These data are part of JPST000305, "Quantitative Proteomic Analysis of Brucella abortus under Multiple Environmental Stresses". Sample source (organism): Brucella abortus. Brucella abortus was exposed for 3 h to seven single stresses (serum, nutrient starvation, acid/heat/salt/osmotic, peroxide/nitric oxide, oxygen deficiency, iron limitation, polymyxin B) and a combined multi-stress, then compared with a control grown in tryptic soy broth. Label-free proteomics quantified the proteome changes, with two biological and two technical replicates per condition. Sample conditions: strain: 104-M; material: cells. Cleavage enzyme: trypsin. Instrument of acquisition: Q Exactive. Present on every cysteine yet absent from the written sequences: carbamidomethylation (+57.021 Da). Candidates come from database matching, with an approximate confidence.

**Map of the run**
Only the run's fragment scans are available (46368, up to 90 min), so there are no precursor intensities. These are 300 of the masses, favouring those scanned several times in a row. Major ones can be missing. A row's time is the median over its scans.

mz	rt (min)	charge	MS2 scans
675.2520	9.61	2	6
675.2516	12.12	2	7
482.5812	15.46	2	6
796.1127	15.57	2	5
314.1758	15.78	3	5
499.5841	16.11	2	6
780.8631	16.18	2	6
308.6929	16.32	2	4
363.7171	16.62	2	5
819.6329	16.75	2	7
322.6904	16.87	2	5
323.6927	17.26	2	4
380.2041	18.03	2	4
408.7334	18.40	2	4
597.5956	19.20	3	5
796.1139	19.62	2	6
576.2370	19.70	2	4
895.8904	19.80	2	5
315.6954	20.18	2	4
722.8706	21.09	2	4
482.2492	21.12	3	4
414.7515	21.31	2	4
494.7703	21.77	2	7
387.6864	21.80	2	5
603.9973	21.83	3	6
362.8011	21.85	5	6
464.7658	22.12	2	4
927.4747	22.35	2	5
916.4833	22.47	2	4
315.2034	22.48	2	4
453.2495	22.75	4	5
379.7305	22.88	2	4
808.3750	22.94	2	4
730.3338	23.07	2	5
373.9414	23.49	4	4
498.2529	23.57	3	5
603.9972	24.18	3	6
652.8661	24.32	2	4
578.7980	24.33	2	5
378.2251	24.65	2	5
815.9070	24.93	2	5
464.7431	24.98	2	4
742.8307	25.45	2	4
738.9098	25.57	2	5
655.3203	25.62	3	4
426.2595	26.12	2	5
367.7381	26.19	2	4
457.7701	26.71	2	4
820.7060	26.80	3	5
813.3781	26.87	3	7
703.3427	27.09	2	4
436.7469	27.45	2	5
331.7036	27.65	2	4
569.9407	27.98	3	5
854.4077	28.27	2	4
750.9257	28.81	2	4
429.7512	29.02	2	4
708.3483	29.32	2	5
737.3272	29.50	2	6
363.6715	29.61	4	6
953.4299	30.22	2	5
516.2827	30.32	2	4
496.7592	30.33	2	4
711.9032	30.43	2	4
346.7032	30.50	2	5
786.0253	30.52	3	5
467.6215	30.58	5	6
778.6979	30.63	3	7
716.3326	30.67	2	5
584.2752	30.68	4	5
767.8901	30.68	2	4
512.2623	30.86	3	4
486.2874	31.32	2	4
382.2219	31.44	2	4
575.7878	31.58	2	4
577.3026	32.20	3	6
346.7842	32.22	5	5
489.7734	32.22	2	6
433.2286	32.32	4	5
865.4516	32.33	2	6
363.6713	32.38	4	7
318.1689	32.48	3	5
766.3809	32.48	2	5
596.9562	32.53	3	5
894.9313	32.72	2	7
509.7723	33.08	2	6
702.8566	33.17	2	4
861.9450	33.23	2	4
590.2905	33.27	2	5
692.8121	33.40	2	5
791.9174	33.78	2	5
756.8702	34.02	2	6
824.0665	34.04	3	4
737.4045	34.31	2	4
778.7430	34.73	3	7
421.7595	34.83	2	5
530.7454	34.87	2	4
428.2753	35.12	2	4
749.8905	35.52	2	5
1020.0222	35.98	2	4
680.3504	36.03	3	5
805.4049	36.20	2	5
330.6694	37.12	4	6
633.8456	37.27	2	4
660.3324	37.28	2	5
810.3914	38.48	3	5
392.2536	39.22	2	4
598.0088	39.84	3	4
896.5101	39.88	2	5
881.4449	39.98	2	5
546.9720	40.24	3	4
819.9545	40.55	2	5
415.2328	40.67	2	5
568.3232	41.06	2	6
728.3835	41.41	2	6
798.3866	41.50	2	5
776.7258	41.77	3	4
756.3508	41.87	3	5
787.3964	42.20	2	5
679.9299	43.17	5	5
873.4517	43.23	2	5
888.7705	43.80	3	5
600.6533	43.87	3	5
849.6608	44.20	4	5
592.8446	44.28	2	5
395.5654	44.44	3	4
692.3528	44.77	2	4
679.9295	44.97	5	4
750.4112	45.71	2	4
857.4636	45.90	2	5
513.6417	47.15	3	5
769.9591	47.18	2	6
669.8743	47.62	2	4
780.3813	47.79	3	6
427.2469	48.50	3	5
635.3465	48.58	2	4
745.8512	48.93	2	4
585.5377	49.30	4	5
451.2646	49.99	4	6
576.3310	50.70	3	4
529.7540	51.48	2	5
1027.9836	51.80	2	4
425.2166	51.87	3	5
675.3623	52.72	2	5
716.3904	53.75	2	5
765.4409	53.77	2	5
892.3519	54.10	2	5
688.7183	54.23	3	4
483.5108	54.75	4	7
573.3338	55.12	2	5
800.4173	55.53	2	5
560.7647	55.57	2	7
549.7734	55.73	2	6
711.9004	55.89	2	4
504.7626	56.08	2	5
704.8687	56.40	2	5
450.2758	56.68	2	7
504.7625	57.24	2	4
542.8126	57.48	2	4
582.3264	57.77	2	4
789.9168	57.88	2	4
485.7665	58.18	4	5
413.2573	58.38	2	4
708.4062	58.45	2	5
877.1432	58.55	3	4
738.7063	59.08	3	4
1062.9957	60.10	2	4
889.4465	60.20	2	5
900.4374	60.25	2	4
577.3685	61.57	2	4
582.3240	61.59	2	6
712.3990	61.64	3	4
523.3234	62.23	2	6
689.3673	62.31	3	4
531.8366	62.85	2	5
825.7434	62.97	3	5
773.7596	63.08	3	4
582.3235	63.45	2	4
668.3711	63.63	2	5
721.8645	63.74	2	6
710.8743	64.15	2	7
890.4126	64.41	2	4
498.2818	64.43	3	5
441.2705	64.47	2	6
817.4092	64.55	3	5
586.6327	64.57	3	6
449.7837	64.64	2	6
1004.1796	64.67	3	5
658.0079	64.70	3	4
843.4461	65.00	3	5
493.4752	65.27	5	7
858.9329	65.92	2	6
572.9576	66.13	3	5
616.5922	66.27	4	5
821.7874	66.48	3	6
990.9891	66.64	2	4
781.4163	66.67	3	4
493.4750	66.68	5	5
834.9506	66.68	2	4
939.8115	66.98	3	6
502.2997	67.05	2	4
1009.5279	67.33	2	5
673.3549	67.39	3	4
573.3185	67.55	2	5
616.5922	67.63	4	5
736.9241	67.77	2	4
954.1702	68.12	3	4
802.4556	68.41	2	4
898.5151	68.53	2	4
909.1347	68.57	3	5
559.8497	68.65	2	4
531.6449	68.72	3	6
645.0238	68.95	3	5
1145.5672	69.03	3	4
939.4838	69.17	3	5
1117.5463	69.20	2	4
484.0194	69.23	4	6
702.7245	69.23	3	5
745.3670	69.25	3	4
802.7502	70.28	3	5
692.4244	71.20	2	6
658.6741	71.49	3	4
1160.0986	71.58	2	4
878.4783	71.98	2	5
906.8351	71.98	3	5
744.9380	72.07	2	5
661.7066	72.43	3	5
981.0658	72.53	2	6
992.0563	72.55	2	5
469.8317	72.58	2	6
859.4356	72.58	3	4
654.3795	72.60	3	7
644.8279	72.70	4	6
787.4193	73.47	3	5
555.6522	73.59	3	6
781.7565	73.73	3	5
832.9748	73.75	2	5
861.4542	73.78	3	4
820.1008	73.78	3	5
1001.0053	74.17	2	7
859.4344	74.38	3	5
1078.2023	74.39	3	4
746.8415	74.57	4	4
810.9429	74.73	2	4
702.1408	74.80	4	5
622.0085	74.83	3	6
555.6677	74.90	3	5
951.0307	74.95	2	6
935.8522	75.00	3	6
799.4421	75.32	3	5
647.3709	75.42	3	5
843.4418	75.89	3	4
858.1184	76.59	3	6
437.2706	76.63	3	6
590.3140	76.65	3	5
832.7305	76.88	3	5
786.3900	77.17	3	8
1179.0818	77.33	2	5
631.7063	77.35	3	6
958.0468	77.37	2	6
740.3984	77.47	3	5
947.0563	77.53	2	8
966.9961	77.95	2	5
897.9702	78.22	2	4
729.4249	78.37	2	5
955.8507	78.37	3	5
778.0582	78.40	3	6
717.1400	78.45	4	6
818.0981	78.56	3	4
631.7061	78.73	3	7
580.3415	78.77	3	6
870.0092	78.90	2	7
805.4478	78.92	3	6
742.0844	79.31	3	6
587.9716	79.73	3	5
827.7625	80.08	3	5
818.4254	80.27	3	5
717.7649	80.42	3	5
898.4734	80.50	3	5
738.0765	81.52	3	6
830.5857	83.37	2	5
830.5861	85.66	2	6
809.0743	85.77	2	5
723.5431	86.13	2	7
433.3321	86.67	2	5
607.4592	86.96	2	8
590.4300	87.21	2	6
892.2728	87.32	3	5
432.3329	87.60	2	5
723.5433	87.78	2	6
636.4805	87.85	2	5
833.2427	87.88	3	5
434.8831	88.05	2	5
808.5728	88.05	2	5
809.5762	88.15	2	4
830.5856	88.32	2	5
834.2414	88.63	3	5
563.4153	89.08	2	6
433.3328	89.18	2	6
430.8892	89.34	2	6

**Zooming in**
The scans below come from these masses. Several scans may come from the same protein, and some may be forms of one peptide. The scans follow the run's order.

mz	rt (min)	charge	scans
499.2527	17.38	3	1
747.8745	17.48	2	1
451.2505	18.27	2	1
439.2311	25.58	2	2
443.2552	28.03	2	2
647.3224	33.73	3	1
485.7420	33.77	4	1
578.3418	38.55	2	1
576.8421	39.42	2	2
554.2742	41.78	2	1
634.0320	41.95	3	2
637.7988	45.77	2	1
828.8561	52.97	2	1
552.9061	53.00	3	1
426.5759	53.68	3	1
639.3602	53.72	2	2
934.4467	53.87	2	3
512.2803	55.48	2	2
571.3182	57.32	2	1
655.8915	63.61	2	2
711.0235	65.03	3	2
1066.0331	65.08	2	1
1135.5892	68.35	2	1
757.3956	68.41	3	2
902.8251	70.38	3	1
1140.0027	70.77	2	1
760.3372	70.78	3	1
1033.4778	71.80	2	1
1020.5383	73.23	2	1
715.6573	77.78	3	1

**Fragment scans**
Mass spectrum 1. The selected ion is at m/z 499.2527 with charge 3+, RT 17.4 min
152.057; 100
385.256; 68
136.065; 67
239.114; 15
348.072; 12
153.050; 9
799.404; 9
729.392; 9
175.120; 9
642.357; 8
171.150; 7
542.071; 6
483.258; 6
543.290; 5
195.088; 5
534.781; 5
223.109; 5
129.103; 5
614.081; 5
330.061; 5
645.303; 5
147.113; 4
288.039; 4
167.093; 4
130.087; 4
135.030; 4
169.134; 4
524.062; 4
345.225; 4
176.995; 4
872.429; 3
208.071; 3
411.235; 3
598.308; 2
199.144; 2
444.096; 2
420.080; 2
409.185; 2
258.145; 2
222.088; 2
Peptide: THTSPVQVHTMEK as its M+1 isotope
How sure: fairly confident, 90%
Labelled peaks: 129.103 y1-18 | 130.087 y1-17 | 147.113 y1 | 239.114 b2 | 258.145 y2-18 | 409.185 b4-18 | 534.781 y9^2+ | 645.303 y5 | 872.429 y7

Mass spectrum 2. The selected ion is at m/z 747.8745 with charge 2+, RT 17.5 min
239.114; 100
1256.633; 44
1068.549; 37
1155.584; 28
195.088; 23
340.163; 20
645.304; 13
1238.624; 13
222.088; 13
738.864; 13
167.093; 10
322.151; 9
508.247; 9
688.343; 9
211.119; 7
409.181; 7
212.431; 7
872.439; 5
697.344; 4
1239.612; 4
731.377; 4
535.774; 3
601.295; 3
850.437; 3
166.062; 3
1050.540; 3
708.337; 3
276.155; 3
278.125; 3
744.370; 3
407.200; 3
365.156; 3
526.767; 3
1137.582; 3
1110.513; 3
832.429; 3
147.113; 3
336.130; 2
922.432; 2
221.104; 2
Peptide: THTSPVQVHTMEK
How sure: confident, 99%
Labelled peaks: 147.113 y1 | 211.119 a2 | 221.104 b2-18 | 239.114 b2 | 276.155 y2 | 322.151 b3-18 | 340.163 b3 | 407.200 y3 | 409.181 b4-18 | 508.247 y4 | 535.774 b10-18^2+ | 601.295 b11-18^2+ | 645.304 y5 | 688.343 y12-18^2+ | 697.344 y12^2+ | 738.864 precursor-18^2+ | 744.370 y6 | 832.429 b8-18 | 850.437 b8 | 872.439 y7 | 1050.540 y9-18 | 1068.549 y9 | 1137.582 y10-18 | 1155.584 y10 | 1238.624 y11-18 | 1239.612 y11-17 | 1256.633 y11

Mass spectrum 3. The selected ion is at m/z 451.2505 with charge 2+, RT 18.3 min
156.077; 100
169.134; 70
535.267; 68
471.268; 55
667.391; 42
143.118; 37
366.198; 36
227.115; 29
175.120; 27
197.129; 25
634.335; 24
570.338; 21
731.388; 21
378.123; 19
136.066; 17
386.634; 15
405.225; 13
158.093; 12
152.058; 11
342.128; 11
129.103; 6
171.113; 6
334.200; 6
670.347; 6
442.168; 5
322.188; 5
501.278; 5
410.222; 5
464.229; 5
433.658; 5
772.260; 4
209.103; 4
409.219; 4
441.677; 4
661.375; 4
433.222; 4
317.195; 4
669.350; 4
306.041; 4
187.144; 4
Peptide: AVPVAM(+15.99)AAR
How sure: confident, 99%
Labelled peaks: 143.118 a2 | 158.093 y1-17 | 171.113 b2 | 175.120 y1 | 317.195 y3 | 334.200 y7-64^2+ | 366.198 y7^2+ | 464.229 y4 | 471.268 y5-64 | 535.267 y5 | 570.338 y6-64 | 634.335 y6 | 667.391 y7-64 | 731.388 y7

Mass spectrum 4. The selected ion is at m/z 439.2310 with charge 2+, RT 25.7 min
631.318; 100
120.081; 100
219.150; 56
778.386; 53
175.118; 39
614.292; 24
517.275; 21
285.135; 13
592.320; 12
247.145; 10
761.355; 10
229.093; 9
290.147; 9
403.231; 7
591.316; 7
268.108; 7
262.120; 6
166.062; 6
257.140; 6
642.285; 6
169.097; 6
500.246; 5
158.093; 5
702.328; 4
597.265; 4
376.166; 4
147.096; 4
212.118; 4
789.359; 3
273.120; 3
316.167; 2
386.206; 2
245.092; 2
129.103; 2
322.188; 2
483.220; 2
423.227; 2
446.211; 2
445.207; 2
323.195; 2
Peptide: VFNNIDR
How sure: confident, 99%
Labelled peaks: 120.081 F immonium | 158.093 y1-17 | 175.118 y1 | 219.150 a2 | 229.093 internal NN | 247.145 b2 | 262.120 internal FN | 273.120 y2-17 | 290.147 y2 | 386.206 y3-17 | 403.231 y3 | 500.246 y4-17 | 517.275 y4 | 614.292 y5-17 | 631.318 y5 | 761.355 y6-17 | 778.386 y6

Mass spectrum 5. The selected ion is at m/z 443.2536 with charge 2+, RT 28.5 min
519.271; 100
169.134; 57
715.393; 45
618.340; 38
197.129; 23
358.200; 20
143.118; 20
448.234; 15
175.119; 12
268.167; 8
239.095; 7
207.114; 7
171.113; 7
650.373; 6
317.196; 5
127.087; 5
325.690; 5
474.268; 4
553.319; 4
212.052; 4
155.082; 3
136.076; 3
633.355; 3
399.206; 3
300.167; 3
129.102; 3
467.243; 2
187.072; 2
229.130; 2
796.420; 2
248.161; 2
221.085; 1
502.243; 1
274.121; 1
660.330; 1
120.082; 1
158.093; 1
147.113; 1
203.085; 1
Compared with scan 3, this peptide measures about 15.99 Da lighter. Shared peaks include that scan's b2, y1 and y3. Moved by the same mass, divided by the ion's charge: that scan's y4 to 448.234, y5 to 519.271, y6 to 618.340, y7 to 715.393, y7^2+ to 358.200.
Peptide: AVPVAMAAR
How sure: confident, 99%
Labelled peaks: 143.118 a2 | 158.093 y1-17 | 169.134 internal VP-28 | 171.113 b2 | 175.119 y1 | 197.129 internal VP | 203.085 internal AM | 229.130 y2-17 | 268.167 b3 | 274.121 internal AMA | 300.167 y3-17 | 317.196 y3 | 358.200 y7^2+ | 399.206 internal PVAM | 448.234 y4 | 502.243 y5-17 | 519.271 y5 | 618.340 y6 | 715.393 y7

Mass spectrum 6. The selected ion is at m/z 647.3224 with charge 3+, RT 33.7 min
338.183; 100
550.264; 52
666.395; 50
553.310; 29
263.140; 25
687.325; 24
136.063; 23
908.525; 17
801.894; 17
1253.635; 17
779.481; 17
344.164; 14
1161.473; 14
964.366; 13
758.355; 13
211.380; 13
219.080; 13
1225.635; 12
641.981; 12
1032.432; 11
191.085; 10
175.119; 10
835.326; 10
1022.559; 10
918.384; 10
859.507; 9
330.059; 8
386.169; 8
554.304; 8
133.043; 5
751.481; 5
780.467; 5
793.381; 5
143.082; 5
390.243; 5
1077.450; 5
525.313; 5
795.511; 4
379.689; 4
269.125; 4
Peptide: ERAPVIIENCAHPDYR
How sure: confident, 99%
Labelled peaks: 133.043 C(cam) immonium | 175.119 y1 | 269.125 b2-17 | 338.183 y2 | 344.164 y5^2+ | 379.689 y6^2+ | 390.243 b7^2+ | 525.313 a5 | 550.264 y4 | 553.310 b5 | 666.395 b6 | 687.325 y5 | 751.481 a7 | 758.355 y6 | 779.481 b7 | 793.381 b14-17^2+ | 801.894 b14^2+ | 908.525 b8 | 918.384 y7 | 1022.559 b9 | 1032.432 y8 | 1161.473 y9 | 1225.635 a11 | 1253.635 b11

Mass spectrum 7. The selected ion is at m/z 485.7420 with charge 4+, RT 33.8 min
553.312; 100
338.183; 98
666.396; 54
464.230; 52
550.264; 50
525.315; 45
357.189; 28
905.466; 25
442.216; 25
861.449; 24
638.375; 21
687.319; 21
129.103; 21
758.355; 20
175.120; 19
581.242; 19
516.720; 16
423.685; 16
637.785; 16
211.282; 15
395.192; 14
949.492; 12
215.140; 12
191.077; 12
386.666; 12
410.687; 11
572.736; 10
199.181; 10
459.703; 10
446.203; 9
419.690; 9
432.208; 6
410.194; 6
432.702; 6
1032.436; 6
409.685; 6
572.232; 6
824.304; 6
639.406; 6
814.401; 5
The same neutral mass as scan 6, at another charge and at about the same time. Recurring here: that scan's b5, b6, y1, y2, y4, y5, y6 and y8.
Peptide: ERAPVIIENCAHPDYR
How sure: confident, 99%
Labelled peaks: 175.120 y1 | 338.183 y2 | 357.189 b3 | 459.703 y7^2+ | 516.720 y8^2+ | 525.315 a5 | 550.264 y4 | 553.312 b5 | 572.232 y9-18^2+ | 581.242 y9^2+ | 637.785 y10^2+ | 666.396 b6 | 687.319 y5 | 758.355 y6 | 1032.436 y8

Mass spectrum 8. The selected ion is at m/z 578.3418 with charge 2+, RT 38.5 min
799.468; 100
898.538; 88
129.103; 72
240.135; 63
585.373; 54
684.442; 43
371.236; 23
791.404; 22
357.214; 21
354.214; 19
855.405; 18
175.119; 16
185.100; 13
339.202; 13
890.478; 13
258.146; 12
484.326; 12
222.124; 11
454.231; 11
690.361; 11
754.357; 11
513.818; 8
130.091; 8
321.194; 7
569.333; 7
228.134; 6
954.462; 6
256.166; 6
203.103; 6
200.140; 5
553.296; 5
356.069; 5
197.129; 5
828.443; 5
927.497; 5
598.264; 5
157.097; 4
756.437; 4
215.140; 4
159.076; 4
Peptide: EKVDVTLPVR
How sure: confident, 99%
Labelled peaks: 175.119 y1 | 197.129 internal PV | 215.140 internal TL | 240.135 b2-18 | 258.146 b2 | 339.202 b3-18 | 354.214 y3-17 | 357.214 b3 | 454.231 b4-18 | 484.326 y4 | 513.818 y9^2+ | 553.296 b5-18 | 569.333 precursor-18^2+ | 585.373 y5 | 684.442 y6 | 799.468 y7 | 898.538 y8

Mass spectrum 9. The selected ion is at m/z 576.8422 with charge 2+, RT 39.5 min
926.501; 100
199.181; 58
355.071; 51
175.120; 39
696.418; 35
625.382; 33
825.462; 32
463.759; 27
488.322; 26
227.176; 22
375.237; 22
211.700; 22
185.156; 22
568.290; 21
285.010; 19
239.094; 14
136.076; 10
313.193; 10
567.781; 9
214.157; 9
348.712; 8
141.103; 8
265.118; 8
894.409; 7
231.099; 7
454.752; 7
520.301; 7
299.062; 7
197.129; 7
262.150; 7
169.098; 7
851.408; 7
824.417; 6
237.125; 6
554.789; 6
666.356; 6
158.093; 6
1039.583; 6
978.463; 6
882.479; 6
Peptide: LLTEAHILSR
How sure: confident, 99%
Labelled peaks: 158.093 y1-17 | 175.120 y1 | 199.181 a2 | 227.176 b2 | 231.099 internal TE | 262.150 y2 | 313.193 y5^2+ | 348.712 y6^2+ | 375.237 y3 | 454.752 y8-18^2+ | 463.759 y8^2+ | 488.322 y4 | 520.301 y9^2+ | 625.382 y5 | 696.418 y6 | 825.462 y7 | 926.501 y8

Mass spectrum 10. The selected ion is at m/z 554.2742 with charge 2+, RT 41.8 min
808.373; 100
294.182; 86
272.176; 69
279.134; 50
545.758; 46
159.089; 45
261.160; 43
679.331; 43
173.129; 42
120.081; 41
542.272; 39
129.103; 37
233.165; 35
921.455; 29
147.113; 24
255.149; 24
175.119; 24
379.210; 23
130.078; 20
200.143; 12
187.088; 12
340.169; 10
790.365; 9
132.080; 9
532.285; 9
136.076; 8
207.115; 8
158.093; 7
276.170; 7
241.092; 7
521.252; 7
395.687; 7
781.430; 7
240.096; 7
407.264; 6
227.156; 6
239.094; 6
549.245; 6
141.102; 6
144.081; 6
Peptide: WIEHYGFR
How sure: confident, 99%
Labelled peaks: 120.081 F immonium | 136.076 Y immonium | 158.093 y1-17 | 175.119 y1 | 272.176 a2 | 340.169 y5^2+ | 379.210 y3 | 395.687 y6-18^2+ | 542.272 y4 | 545.758 precursor-17^2+ | 679.331 y5 | 790.365 y6-18 | 808.373 y6 | 921.455 y7

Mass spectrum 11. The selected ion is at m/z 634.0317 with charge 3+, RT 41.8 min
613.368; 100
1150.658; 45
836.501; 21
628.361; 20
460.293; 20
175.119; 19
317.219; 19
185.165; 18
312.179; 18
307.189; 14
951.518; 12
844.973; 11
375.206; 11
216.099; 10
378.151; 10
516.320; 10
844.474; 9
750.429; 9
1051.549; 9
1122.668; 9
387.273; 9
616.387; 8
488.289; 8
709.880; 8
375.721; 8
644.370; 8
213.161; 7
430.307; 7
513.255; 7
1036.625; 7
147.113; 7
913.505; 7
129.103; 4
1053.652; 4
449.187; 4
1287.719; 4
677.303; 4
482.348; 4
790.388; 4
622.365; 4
Peptide: LVLRPQEISNHPEVIR
How sure: confident, 99%
Labelled peaks: 175.119 y1 | 185.165 a2 | 213.161 b2 | 307.189 y5^2+ | 375.721 y6^2+ | 387.273 y3 | 482.348 b4 | 516.320 y4 | 613.368 y5 | 628.361 precursor-17^3+ | 644.370 b11^2+ | 709.880 y12^2+ | 750.429 y6 | 836.501 b7 | 844.474 y14^2+ | 844.973 y14^2+ isotope | 951.518 y8 | 1036.625 b9 | 1122.668 a10 | 1150.658 b10 | 1287.719 b11

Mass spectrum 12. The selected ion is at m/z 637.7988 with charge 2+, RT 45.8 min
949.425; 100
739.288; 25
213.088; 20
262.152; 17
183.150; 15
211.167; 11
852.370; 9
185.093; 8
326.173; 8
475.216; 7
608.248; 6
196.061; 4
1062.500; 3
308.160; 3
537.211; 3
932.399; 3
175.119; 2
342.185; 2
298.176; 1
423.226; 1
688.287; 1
Peptide: DPIPIMACDSR
How sure: confident, 99%
Labelled peaks: 175.119 y1 | 185.093 a2 | 213.088 b2 | 262.152 y2 | 298.176 a3 | 308.160 b3-18 | 326.173 b3 | 342.185 internal PIM | 423.226 b4 | 475.216 y8^2+ | 537.211 y4 | 608.248 y5 | 739.288 y6 | 852.370 y7 | 932.399 y8-17 | 949.425 y8 | 1062.500 y9

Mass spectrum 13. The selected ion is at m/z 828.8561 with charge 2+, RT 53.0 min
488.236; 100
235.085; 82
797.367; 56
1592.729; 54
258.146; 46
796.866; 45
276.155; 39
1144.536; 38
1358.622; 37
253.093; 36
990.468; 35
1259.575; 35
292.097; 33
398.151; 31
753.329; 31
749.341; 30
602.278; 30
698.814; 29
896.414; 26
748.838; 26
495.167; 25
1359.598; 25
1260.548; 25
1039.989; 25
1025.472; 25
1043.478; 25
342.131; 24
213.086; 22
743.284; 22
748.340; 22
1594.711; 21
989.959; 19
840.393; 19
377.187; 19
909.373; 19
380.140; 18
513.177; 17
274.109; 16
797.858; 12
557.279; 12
Peptide: EMHDTFFFNPDEK
How sure: confident, 99%
Labelled peaks: 213.086 internal PD | 253.093 internal HD | 258.146 y2-18 | 276.155 y2 | 342.131 internal PDE | 380.140 b3-18 | 398.151 b3 | 488.236 y4 | 495.167 b4-18 | 513.177 b4 | 602.278 y5 | 698.814 y11^2+ | 743.284 b6-18 | 749.341 y6 | 896.414 y7 | 1025.472 y8-18 | 1043.478 y8 | 1144.536 y9 | 1259.575 y10

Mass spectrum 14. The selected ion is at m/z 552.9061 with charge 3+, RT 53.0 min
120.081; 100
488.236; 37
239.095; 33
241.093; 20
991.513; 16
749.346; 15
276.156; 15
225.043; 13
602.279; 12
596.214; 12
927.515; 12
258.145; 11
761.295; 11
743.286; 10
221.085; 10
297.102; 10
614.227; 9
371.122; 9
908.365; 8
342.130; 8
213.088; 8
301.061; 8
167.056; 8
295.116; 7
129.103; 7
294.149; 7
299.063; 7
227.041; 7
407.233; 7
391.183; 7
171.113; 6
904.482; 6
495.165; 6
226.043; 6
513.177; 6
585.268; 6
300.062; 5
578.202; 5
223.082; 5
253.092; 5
Same neutral mass as scan 13, in a different charge state and at about the same time. The peaks in common include that scan's b4, y2, y4, y5 and y6.
Peptide: EMHDTFFFNPDEK
How sure: confident, 99%
Labelled peaks: 120.081 F immonium | 129.103 y1-18 | 213.088 internal PD | 253.092 internal HD | 258.145 y2-18 | 276.156 y2 | 342.130 internal PDE | 391.183 y3 | 488.236 y4 | 495.165 b4-18 | 513.177 b4 | 596.214 b5-18 | 602.279 y5 | 614.227 b5 | 743.286 b6-18 | 749.346 y6 | 761.295 b6 | 908.365 b7

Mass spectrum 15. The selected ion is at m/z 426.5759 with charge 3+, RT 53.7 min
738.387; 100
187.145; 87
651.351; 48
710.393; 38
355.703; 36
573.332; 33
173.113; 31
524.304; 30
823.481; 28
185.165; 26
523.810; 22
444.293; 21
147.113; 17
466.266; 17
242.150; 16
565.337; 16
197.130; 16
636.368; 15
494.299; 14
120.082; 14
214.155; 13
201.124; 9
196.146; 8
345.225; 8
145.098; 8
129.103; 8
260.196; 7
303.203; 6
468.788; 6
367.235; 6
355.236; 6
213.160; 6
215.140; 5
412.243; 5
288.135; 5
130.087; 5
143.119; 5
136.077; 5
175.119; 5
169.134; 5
Peptide: VITAEQAASFIK
How sure: confident, 99%
Labelled peaks: 120.082 F immonium | 129.103 y1-18 | 130.087 y1-17 | 147.113 y1 | 185.165 a2 | 213.160 b2 | 260.196 y2 | 367.235 b4-18 | 494.299 y4 | 565.337 y5 | 636.368 y6
Likely also present: TLQLLHEVGIR, 3+, precursor 426.92. Ions: 175.119 y1 | 215.140 b2 | 345.225 y3 | 444.293 y4 | 573.332 y5 | 710.393 y6 | 823.481 y7

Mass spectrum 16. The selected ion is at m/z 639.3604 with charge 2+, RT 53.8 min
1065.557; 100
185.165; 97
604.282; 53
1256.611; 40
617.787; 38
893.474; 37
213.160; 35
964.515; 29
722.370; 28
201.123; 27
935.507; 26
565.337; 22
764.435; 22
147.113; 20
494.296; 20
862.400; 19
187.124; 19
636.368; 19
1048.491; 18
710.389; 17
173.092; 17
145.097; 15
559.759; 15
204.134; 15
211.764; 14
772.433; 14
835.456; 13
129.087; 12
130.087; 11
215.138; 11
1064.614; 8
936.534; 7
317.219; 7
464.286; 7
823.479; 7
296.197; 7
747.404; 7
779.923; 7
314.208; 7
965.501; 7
The same neutral mass as scan 15, in a different charge state and at about the same time. Shared peaks include that scan's b2, y1, y4, y5 and y6.
Peptide: VITAEQAASFIK
How sure: confident, 99%
Labelled peaks: 130.087 y1-17 | 145.097 internal TA-28 | 147.113 y1 | 173.092 internal TA | 185.165 a2 | 213.160 b2 | 215.138 internal IT | 296.197 b3-18 | 314.208 b3 | 494.296 y4 | 565.337 y5 | 636.368 y6 | 747.404 y7-17 | 764.435 y7 | 893.474 y8 | 964.515 y9 | 1065.557 y10
Likely also present: EGEQIEEFLGK, 2+, precursor 639.82. Ions: 204.134 y2 | 317.219 y3 | 464.286 y4 | 722.370 y6 | 835.456 y7

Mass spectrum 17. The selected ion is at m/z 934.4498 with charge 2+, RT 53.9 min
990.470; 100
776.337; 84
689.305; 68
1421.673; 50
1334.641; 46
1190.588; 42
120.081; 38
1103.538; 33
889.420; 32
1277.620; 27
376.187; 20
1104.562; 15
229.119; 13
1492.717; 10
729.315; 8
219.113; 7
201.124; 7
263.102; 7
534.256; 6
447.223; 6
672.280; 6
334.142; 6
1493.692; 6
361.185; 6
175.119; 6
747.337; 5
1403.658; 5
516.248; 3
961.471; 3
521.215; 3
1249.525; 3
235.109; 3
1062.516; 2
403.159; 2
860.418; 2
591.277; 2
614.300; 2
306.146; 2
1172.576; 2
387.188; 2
Peptide: LDFASGSSITLSPACGER
How sure: confident, 99%
Labelled peaks: 120.081 F immonium | 175.119 y1 | 201.124 a2 | 219.113 internal FA | 229.119 b2 | 235.109 internal DF-28 | 263.102 internal DF | 306.146 internal FAS | 334.142 internal DFA | 361.185 y3 | 376.187 b3 | 447.223 b4 | 516.248 b5-18 | 521.215 y4 | 534.256 b5 | 591.277 b6 | 672.280 y6-17 | 689.305 y6 | 747.337 b8-18 | 776.337 y7 | 860.418 b9-18 | 889.420 y8 | 961.471 b10-18 | 990.470 y9 | 1172.576 y11-18 | 1190.588 y11 | 1277.620 y12 | 1334.641 y13 | 1403.658 y14-18 | 1421.673 y14 | 1492.717 y15

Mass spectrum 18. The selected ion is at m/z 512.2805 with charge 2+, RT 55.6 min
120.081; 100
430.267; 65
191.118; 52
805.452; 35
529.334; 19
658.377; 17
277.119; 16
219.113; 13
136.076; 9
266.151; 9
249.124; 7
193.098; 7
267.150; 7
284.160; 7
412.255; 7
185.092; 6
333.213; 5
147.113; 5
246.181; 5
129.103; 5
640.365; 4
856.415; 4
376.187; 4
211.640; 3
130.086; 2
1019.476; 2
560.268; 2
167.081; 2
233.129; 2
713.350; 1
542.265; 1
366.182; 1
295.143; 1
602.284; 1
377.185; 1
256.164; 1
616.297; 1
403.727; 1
Peptide: AFFEVPSVK
How sure: confident, 99%
Labelled peaks: 120.081 F immonium | 129.103 y1-18 | 130.086 y1-17 | 147.113 y1 | 167.081 internal PS-18 | 185.092 internal PS | 191.118 a2 | 219.113 b2 | 246.181 y2 | 249.124 internal FE-28 | 256.164 y5-18^2+ | 266.151 internal VPS-18 | 267.150 internal FF-28 | 277.119 internal FE | 284.160 internal VPS | 295.143 internal FF | 333.213 y3 | 366.182 b3 | 376.187 internal FEV | 412.255 y4-18 | 430.267 y4 | 529.334 y5 | 640.365 y6-18 | 658.377 y6 | 805.452 y7

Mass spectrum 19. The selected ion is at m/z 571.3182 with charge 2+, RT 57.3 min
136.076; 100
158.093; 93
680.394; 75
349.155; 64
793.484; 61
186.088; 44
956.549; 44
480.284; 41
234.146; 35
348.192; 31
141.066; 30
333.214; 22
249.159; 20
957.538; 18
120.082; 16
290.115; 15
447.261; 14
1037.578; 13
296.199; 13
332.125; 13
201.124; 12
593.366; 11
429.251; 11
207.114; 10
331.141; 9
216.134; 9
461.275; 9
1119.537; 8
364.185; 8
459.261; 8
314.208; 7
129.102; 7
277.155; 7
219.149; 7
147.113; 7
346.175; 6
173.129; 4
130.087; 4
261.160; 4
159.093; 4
Peptide: NAYISIFVSK
How sure: confident, 99%
Labelled peaks: 120.082 F immonium | 129.102 y1-18 | 130.087 y1-17 | 136.076 Y immonium | 147.113 y1 | 158.093 a2 | 173.129 internal IS-28 | 186.088 b2 | 201.124 internal IS | 216.134 y2-18 | 234.146 y2 | 249.159 internal YI-28 | 261.160 internal IF | 277.155 internal YI | 296.199 internal ISI-18 | 314.208 internal ISI | 331.141 b3-18 | 332.125 b3-17 | 333.214 y3 | 346.175 internal YIS-18 | 348.192 internal AYI | 349.155 b3 | 364.185 internal YIS | 447.261 internal SIFV | 461.275 internal ISIF | 480.284 y4 | 593.366 y5 | 680.394 y6 | 793.484 y7 | 956.549 y8

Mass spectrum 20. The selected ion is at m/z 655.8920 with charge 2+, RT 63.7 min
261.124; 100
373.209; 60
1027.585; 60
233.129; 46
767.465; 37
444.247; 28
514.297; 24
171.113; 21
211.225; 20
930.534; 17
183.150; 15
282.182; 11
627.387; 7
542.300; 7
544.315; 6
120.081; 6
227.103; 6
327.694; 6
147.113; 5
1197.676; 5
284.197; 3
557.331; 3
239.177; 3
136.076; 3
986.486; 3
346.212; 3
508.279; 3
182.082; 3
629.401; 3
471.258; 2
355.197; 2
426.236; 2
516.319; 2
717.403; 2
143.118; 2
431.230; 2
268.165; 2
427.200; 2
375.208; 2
Peptide: IGLPYIPIAPEK
How sure: confident, 99%
Labelled peaks: 136.076 Y immonium | 143.118 a2 | 147.113 y1 | 171.113 b2 | 227.103 internal PE | 233.129 internal PY-28 | 261.124 internal PY | 268.165 internal GLP | 282.182 internal PIA | 284.197 b3 | 327.694 y6^2+ | 355.197 y3-18 | 373.209 y3 | 426.236 y4-18 | 431.230 internal GLPY | 444.247 y4 | 471.258 internal PYIP | 508.279 internal PIAPE | 514.297 y9^2+ | 516.319 a5 | 544.315 b5 | 557.331 y5 | 767.465 y7 | 930.534 y8 | 1027.585 y9

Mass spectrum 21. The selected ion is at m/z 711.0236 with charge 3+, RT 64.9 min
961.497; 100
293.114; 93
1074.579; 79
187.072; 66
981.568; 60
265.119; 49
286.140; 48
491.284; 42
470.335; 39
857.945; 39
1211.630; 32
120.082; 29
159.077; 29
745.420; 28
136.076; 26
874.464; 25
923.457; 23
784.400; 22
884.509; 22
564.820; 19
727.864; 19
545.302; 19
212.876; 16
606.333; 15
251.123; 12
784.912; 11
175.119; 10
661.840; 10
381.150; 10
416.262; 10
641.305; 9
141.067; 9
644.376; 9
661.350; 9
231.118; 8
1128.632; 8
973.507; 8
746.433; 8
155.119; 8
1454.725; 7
Peptide: GEVMFIDQHLSETVEQLR
How sure: confident, 99%
Labelled peaks: 120.082 F immonium | 159.077 a2 | 175.119 y1 | 187.072 b2 | 231.118 internal VM | 286.140 b3 | 381.150 internal DQH | 416.262 y3 | 545.302 y4 | 606.333 y10^2+ | 644.376 y5 | 661.350 y11-18^2+ | 661.840 y11-17^2+ | 727.864 y12^2+ | 745.420 y6 | 784.400 y13^2+ | 857.945 y14^2+ | 874.464 y7 | 923.457 y15^2+ | 961.497 y8 | 1074.579 y9 | 1211.630 y10 | 1454.725 y12
Likely also present: YEFPGDEIPIIK, 2+, precursor 710.87. Ions: 293.114 b2 | 470.335 y4 | 884.509 y8 | 981.568 y9 | 1128.632 y10

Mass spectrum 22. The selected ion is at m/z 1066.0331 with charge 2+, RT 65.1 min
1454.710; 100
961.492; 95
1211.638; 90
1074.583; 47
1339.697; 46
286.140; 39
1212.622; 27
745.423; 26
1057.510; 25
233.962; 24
The same neutral mass as scan 21, at another charge and at about the same time. Recurring here: scan 21's b3, y6, y8, y9, y10 and y12.
Peptide: GEVMFIDQHLSETVEQLR
How sure: fairly confident, 90%
Labelled peaks: 286.140 b3 | 745.423 y6 | 961.492 y8 | 1057.510 precursor-17^2+ | 1074.583 y9 | 1211.638 y10 | 1339.697 y11 | 1454.710 y12

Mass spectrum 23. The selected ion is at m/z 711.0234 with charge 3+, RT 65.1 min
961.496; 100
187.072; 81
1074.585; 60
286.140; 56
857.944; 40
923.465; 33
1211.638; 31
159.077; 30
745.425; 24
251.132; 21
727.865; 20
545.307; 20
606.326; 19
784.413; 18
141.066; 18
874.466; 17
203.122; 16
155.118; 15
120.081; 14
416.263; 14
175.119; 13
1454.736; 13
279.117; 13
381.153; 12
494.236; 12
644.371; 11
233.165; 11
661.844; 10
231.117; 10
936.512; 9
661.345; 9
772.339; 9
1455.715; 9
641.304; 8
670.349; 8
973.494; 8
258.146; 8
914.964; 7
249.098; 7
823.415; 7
Same precursor as scan 21 and at about the same time. Recurring here: that scan's y9, y10, y10^2+, y12, y12^2+, y13^2+, y14^2+ and y15^2+.
Peptide: GEVMFIDQHLSETVEQLR
How sure: confident, 99%
Labelled peaks: 120.081 F immonium | 159.077 a2 | 175.119 y1 | 187.072 b2 | 203.122 internal VM-28 | 231.117 internal VM | 258.146 a3 | 279.117 internal MF | 286.140 b3 | 381.153 internal DQH | 416.263 y3 | 494.236 internal IDQH | 545.307 y4 | 606.326 y10^2+ | 644.371 y5 | 661.345 y11-18^2+ | 661.844 y11-17^2+ | 670.349 y11^2+ | 727.865 y12^2+ | 745.425 y6 | 784.413 y13^2+ | 857.944 y14^2+ | 874.466 y7 | 914.964 y15-17^2+ | 923.465 y15^2+ | 961.496 y8 | 1074.585 y9 | 1211.638 y10 | 1454.736 y12

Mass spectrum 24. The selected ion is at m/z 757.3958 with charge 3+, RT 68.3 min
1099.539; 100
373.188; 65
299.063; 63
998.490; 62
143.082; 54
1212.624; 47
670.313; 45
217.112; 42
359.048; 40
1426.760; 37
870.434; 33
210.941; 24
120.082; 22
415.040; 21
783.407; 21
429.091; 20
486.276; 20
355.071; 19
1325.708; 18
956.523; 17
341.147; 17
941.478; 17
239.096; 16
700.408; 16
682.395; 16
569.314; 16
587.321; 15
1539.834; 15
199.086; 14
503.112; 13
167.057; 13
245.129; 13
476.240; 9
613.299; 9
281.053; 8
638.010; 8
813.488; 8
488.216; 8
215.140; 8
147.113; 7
Peptide: AATDPFQITLITGASLGHDVDK
How sure: confident, 99%
Labelled peaks: 120.082 F immonium | 143.082 b2 | 147.113 y1 | 215.140 internal IT | 245.129 internal PF | 341.147 b4-18 | 373.188 internal PFQ | 476.240 y4 | 486.276 internal PFQI | 488.216 internal DPFQ | 587.321 internal PFQIT | 613.299 y5 | 670.313 y6 | 700.408 internal PFQITL | 783.407 y7 | 870.434 y8 | 941.478 y9 | 956.523 y18^2+ | 998.490 y10 | 1099.539 y11 | 1212.624 y12 | 1325.708 y13 | 1426.760 y14 | 1539.834 y15

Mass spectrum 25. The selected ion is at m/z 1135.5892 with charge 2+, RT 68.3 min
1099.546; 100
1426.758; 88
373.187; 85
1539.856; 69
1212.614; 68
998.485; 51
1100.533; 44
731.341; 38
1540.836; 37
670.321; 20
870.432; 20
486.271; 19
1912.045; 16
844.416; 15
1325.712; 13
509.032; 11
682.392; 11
The same neutral mass as scan 24, at another charge and at about the same time. Shared peaks include that scan's y6, y8, y10, y11, y12, y13, y14 and y15.
Peptide: AATDPFQITLITGASLGHDVDK
How sure: fairly confident, 90%
Labelled peaks: 373.187 internal PFQ | 486.271 internal PFQI | 670.321 y6 | 731.341 b7 | 844.416 b8 | 870.432 y8 | 998.485 y10 | 1099.546 y11 | 1212.614 y12 | 1325.712 y13 | 1426.758 y14 | 1539.856 y15 | 1912.045 y18

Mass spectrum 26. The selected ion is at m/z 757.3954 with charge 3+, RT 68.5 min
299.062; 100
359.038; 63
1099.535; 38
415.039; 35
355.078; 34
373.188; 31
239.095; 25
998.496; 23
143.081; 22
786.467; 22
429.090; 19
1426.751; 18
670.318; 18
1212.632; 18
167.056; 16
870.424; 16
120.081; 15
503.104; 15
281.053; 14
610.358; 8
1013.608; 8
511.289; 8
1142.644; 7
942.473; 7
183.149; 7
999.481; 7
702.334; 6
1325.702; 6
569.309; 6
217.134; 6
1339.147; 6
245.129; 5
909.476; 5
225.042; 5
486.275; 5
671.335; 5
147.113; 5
Same neutral mass as scan 25, in a different charge state and at about the same time. The peaks in common include scan 25's y6, y8, y10, y11, y12, y13 and y14.
Peptide: AATDPFQITLITGASLGHDVDK
How sure: fairly confident, 90%
Labelled peaks: 120.081 F immonium | 143.081 b2 | 147.113 y1 | 373.188 internal PFQ | 670.318 y6 | 870.424 y8 | 998.496 y10 | 1099.535 y11 | 1212.632 y12 | 1325.702 y13 | 1426.751 y14

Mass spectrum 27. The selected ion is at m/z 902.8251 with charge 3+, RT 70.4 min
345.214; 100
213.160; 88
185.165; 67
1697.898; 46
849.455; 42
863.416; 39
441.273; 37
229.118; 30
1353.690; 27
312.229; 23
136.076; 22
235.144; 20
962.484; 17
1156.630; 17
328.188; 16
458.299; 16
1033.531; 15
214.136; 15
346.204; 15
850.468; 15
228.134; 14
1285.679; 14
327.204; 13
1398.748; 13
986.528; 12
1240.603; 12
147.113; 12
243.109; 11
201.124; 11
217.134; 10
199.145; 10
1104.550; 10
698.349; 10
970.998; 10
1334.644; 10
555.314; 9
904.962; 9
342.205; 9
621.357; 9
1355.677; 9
Peptide: VIVEVNLNQPMALEGLHDIYIPTK
How sure: confident, 99%
Labelled peaks: 136.076 Y immonium | 147.113 y1 | 185.165 a2 | 201.124 internal VE-28 | 213.160 b2 | 228.134 internal NL | 229.118 internal VE | 243.109 internal NQ | 312.229 b3 | 327.204 y3-18 | 328.188 y3-17 | 342.205 internal IVE | 345.214 y3 | 441.273 b4 | 458.299 y4 | 621.357 y5 | 849.455 y15^2+ | 904.962 y16-17^2+ | 986.528 y8 | 1156.630 y10 | 1285.679 y11 | 1398.748 y12 | 1697.898 y15

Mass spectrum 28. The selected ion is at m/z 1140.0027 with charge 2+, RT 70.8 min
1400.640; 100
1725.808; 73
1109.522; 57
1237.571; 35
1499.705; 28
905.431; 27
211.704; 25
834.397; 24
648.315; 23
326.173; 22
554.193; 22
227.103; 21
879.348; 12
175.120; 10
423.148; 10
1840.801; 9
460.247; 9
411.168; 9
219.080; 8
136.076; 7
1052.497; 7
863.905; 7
Peptide: MSGYDPEVYQGFAWGMGIDR
How sure: confident, 99%
Labelled peaks: 136.076 Y immonium | 175.120 y1 | 219.080 b2 | 227.103 internal PE | 326.173 internal PEV | 423.148 internal SGYD | 460.247 y4 | 554.193 b5 | 648.315 y6 | 834.397 y7 | 879.348 b8 | 905.431 y8 | 1052.497 y9 | 1109.522 y10 | 1237.571 y11 | 1400.640 y12 | 1499.705 y13 | 1725.808 y15

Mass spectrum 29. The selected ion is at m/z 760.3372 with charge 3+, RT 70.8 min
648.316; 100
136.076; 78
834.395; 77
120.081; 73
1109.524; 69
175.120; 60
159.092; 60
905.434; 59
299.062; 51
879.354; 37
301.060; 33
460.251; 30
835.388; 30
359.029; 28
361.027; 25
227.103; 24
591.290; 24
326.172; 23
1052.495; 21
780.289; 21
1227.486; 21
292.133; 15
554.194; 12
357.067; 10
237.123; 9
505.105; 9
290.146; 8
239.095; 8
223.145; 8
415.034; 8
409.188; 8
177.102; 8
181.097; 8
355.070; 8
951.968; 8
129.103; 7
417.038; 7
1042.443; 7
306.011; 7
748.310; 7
Same neutral mass as scan 28, in a different charge state and at about the same time. The peaks in common include that scan's b8, y1, y4, y6, y7, y8, y9 and y10.
Peptide: MSGYDPEVYQGFAWGMGIDR
How sure: confident, 99%
Labelled peaks: 120.081 F immonium | 136.076 Y immonium | 159.092 W immonium | 175.120 y1 | 227.103 internal PE | 290.146 y2 | 326.172 internal PEV | 409.188 y7-17^2+ | 460.251 y4 | 554.194 b5 | 591.290 y5 | 648.316 y6 | 780.289 b7 | 834.395 y7 | 879.354 b8 | 905.434 y8 | 1052.495 y9 | 1109.524 y10 | 1227.486 b11

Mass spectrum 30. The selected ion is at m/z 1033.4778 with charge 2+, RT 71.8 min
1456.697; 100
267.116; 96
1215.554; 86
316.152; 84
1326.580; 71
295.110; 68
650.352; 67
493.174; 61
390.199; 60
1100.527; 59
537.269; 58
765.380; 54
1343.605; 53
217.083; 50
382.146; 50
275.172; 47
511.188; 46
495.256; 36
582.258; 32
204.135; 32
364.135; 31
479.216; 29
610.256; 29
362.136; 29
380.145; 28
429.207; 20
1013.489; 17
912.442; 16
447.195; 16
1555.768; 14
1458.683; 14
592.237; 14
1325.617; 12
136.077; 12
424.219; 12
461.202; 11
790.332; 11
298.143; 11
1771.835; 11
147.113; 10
Peptide: MYSEVLQDSTFDLFDAGK
How sure: confident, 99%
Labelled peaks: 136.077 Y immonium | 147.113 y1 | 204.135 y2 | 217.083 internal SE | 267.116 a2 | 275.172 y3 | 295.110 b2 | 298.143 internal SEV-18 | 316.152 internal SEV | 362.136 internal YSE-18 | 364.135 b3-18 | 380.145 internal YSE | 382.146 b3 | 390.199 y4 | 479.216 internal YSEV | 493.174 b4-18 | 511.188 b4 | 537.269 y5 | 582.258 a5 | 592.237 b5-18 | 610.256 b5 | 650.352 y6 | 765.380 y7 | 912.442 y8 | 1013.489 y9 | 1100.527 y10 | 1215.554 y11 | 1325.617 y12-18 | 1326.580 y12-17 | 1343.605 y12 | 1456.697 y13 | 1555.768 y14 | 1771.835 y16

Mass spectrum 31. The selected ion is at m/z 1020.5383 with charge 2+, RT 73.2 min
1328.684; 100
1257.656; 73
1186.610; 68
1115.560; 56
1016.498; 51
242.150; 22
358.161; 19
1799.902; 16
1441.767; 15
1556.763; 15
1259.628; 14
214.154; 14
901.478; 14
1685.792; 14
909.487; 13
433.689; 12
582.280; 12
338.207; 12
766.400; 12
Peptide: QILEDIAAAVDEQGIEAVR
How sure: confident, 99%
Labelled peaks: 214.154 a2 | 242.150 b2 | 338.207 b3-17 | 358.161 internal LED | 582.280 b5-17 | 766.400 b7-17 | 901.478 y8 | 1016.498 y9 | 1115.560 y10 | 1186.610 y11 | 1257.656 y12 | 1328.684 y13 | 1441.767 y14

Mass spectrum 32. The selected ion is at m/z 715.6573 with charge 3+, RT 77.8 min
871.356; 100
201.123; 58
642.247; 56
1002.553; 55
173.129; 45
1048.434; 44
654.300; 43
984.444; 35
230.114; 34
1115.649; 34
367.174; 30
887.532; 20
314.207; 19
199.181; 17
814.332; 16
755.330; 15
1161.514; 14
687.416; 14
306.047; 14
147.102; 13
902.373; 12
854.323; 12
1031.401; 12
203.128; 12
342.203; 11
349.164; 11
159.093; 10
Peptide: FGEGNDWLEILGCGMVHPN
How sure: fairly confident, 90%
Labelled peaks: 159.093 W immonium | 230.114 y2 | 349.164 y3-18 | 367.174 y3 | 654.300 y6 | 814.332 y7 | 854.323 y8-17 | 871.356 y8 | 902.373 b8-17 | 984.444 y9 | 1031.401 b9-17 | 1048.434 b9 | 1161.514 b10

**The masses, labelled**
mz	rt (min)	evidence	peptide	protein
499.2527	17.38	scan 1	THTSPVQVHTMEK as its M+1 isotope	pheS
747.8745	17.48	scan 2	THTSPVQVHTMEK	pheS
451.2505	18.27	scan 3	AVPVAM(+15.99)AAR	Acetyl-CoA hydrolase/transferase family protein (Q57D74)
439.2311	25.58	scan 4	VFNNIDR	Acetyl-CoA hydrolase/transferase family protein (Q57D74)
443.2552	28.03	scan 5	AVPVAMAAR	Acetyl-CoA hydrolase/transferase family protein (Q57D74)
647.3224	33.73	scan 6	ERAPVIIENCAHPDYR	Acetyl-CoA hydrolase/transferase family protein (Q57D74)
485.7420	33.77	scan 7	ERAPVIIENCAHPDYR	Acetyl-CoA hydrolase/transferase family protein (Q57D74)
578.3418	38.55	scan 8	EKVDVTLPVR	pheS
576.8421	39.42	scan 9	LLTEAHILSR	Acetyl-CoA hydrolase/transferase family protein (Q57D74)
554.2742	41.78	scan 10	WIEHYGFR	pheS
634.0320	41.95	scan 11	LVLRPQEISNHPEVIR	Acetyl-CoA hydrolase/transferase family protein (Q57D74)
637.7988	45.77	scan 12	DPIPIMACDSR	Acetyl-CoA hydrolase/transferase family protein (Q57D74)
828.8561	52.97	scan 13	EMHDTFFFNPDEK	pheS
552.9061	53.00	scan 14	EMHDTFFFNPDEK	pheS
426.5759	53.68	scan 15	VITAEQAASFIK	Acetyl-CoA hydrolase/transferase family protein (Q57D74)
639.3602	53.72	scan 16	VITAEQAASFIK	Acetyl-CoA hydrolase/transferase family protein (Q57D74)
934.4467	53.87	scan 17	LDFASGSSITLSPACGER	Acetyl-CoA hydrolase/transferase family protein (Q57D74)
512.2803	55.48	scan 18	AFFEVPSVK	pheS
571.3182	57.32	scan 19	NAYISIFVSK	Acetyl-CoA hydrolase/transferase family protein (Q57D74)
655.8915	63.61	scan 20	IGLPYIPIAPEK	Acetyl-CoA hydrolase/transferase family protein (Q57D74)
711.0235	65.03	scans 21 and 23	GEVMFIDQHLSETVEQLR	Acetyl-CoA hydrolase/transferase family protein (Q57D74)
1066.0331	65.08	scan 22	GEVMFIDQHLSETVEQLR	Acetyl-CoA hydrolase/transferase family protein (Q57D74)
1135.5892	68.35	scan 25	AATDPFQITLITGASLGHDVDK	Acetyl-CoA hydrolase/transferase family protein (Q57D74)
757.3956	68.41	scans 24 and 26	AATDPFQITLITGASLGHDVDK	Acetyl-CoA hydrolase/transferase family protein (Q57D74)
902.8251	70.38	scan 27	VIVEVNLNQPMALEGLHDIYIPTK	Acetyl-CoA hydrolase/transferase family protein (Q57D74)
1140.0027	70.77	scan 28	MSGYDPEVYQGFAWGMGIDR	pheS
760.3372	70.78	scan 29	MSGYDPEVYQGFAWGMGIDR	pheS
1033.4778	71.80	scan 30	MYSEVLQDSTFDLFDAGK	Acetyl-CoA hydrolase/transferase family protein (Q57D74)
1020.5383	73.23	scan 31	QILEDIAAAVDEQGIEAVR	pheS
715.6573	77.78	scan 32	FGEGNDWLEILGCGMVHPN	pheS

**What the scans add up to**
- Scans 1, 2, 8, 10, 13, 14, 18, 28, 29, 31 and 32: 8 peptides of Phenylalanine--tRNA ligase alpha subunit (pheS, Q57AE0). These scans cover residues 10-28, 90-99, 155-167, 175-187, 249-257, 287-305, 309-328 and 349-356 of its 369 residues.
- Scans 3, 4, 5, 6, 7, 9, 11, 12, 15, 16, 17, 19, 20, 21, 22, 23, 24, 25, 26, 27 and 30: 14 peptides of Acetyl-CoA hydrolase/transferase family protein (BruAb1_1062, Q57D74). These scans cover residues 15-26, 44-84, 101-118, 160-183, 188-210, 285-327, 332-347, 389-398 and 442-457 of its 496 residues.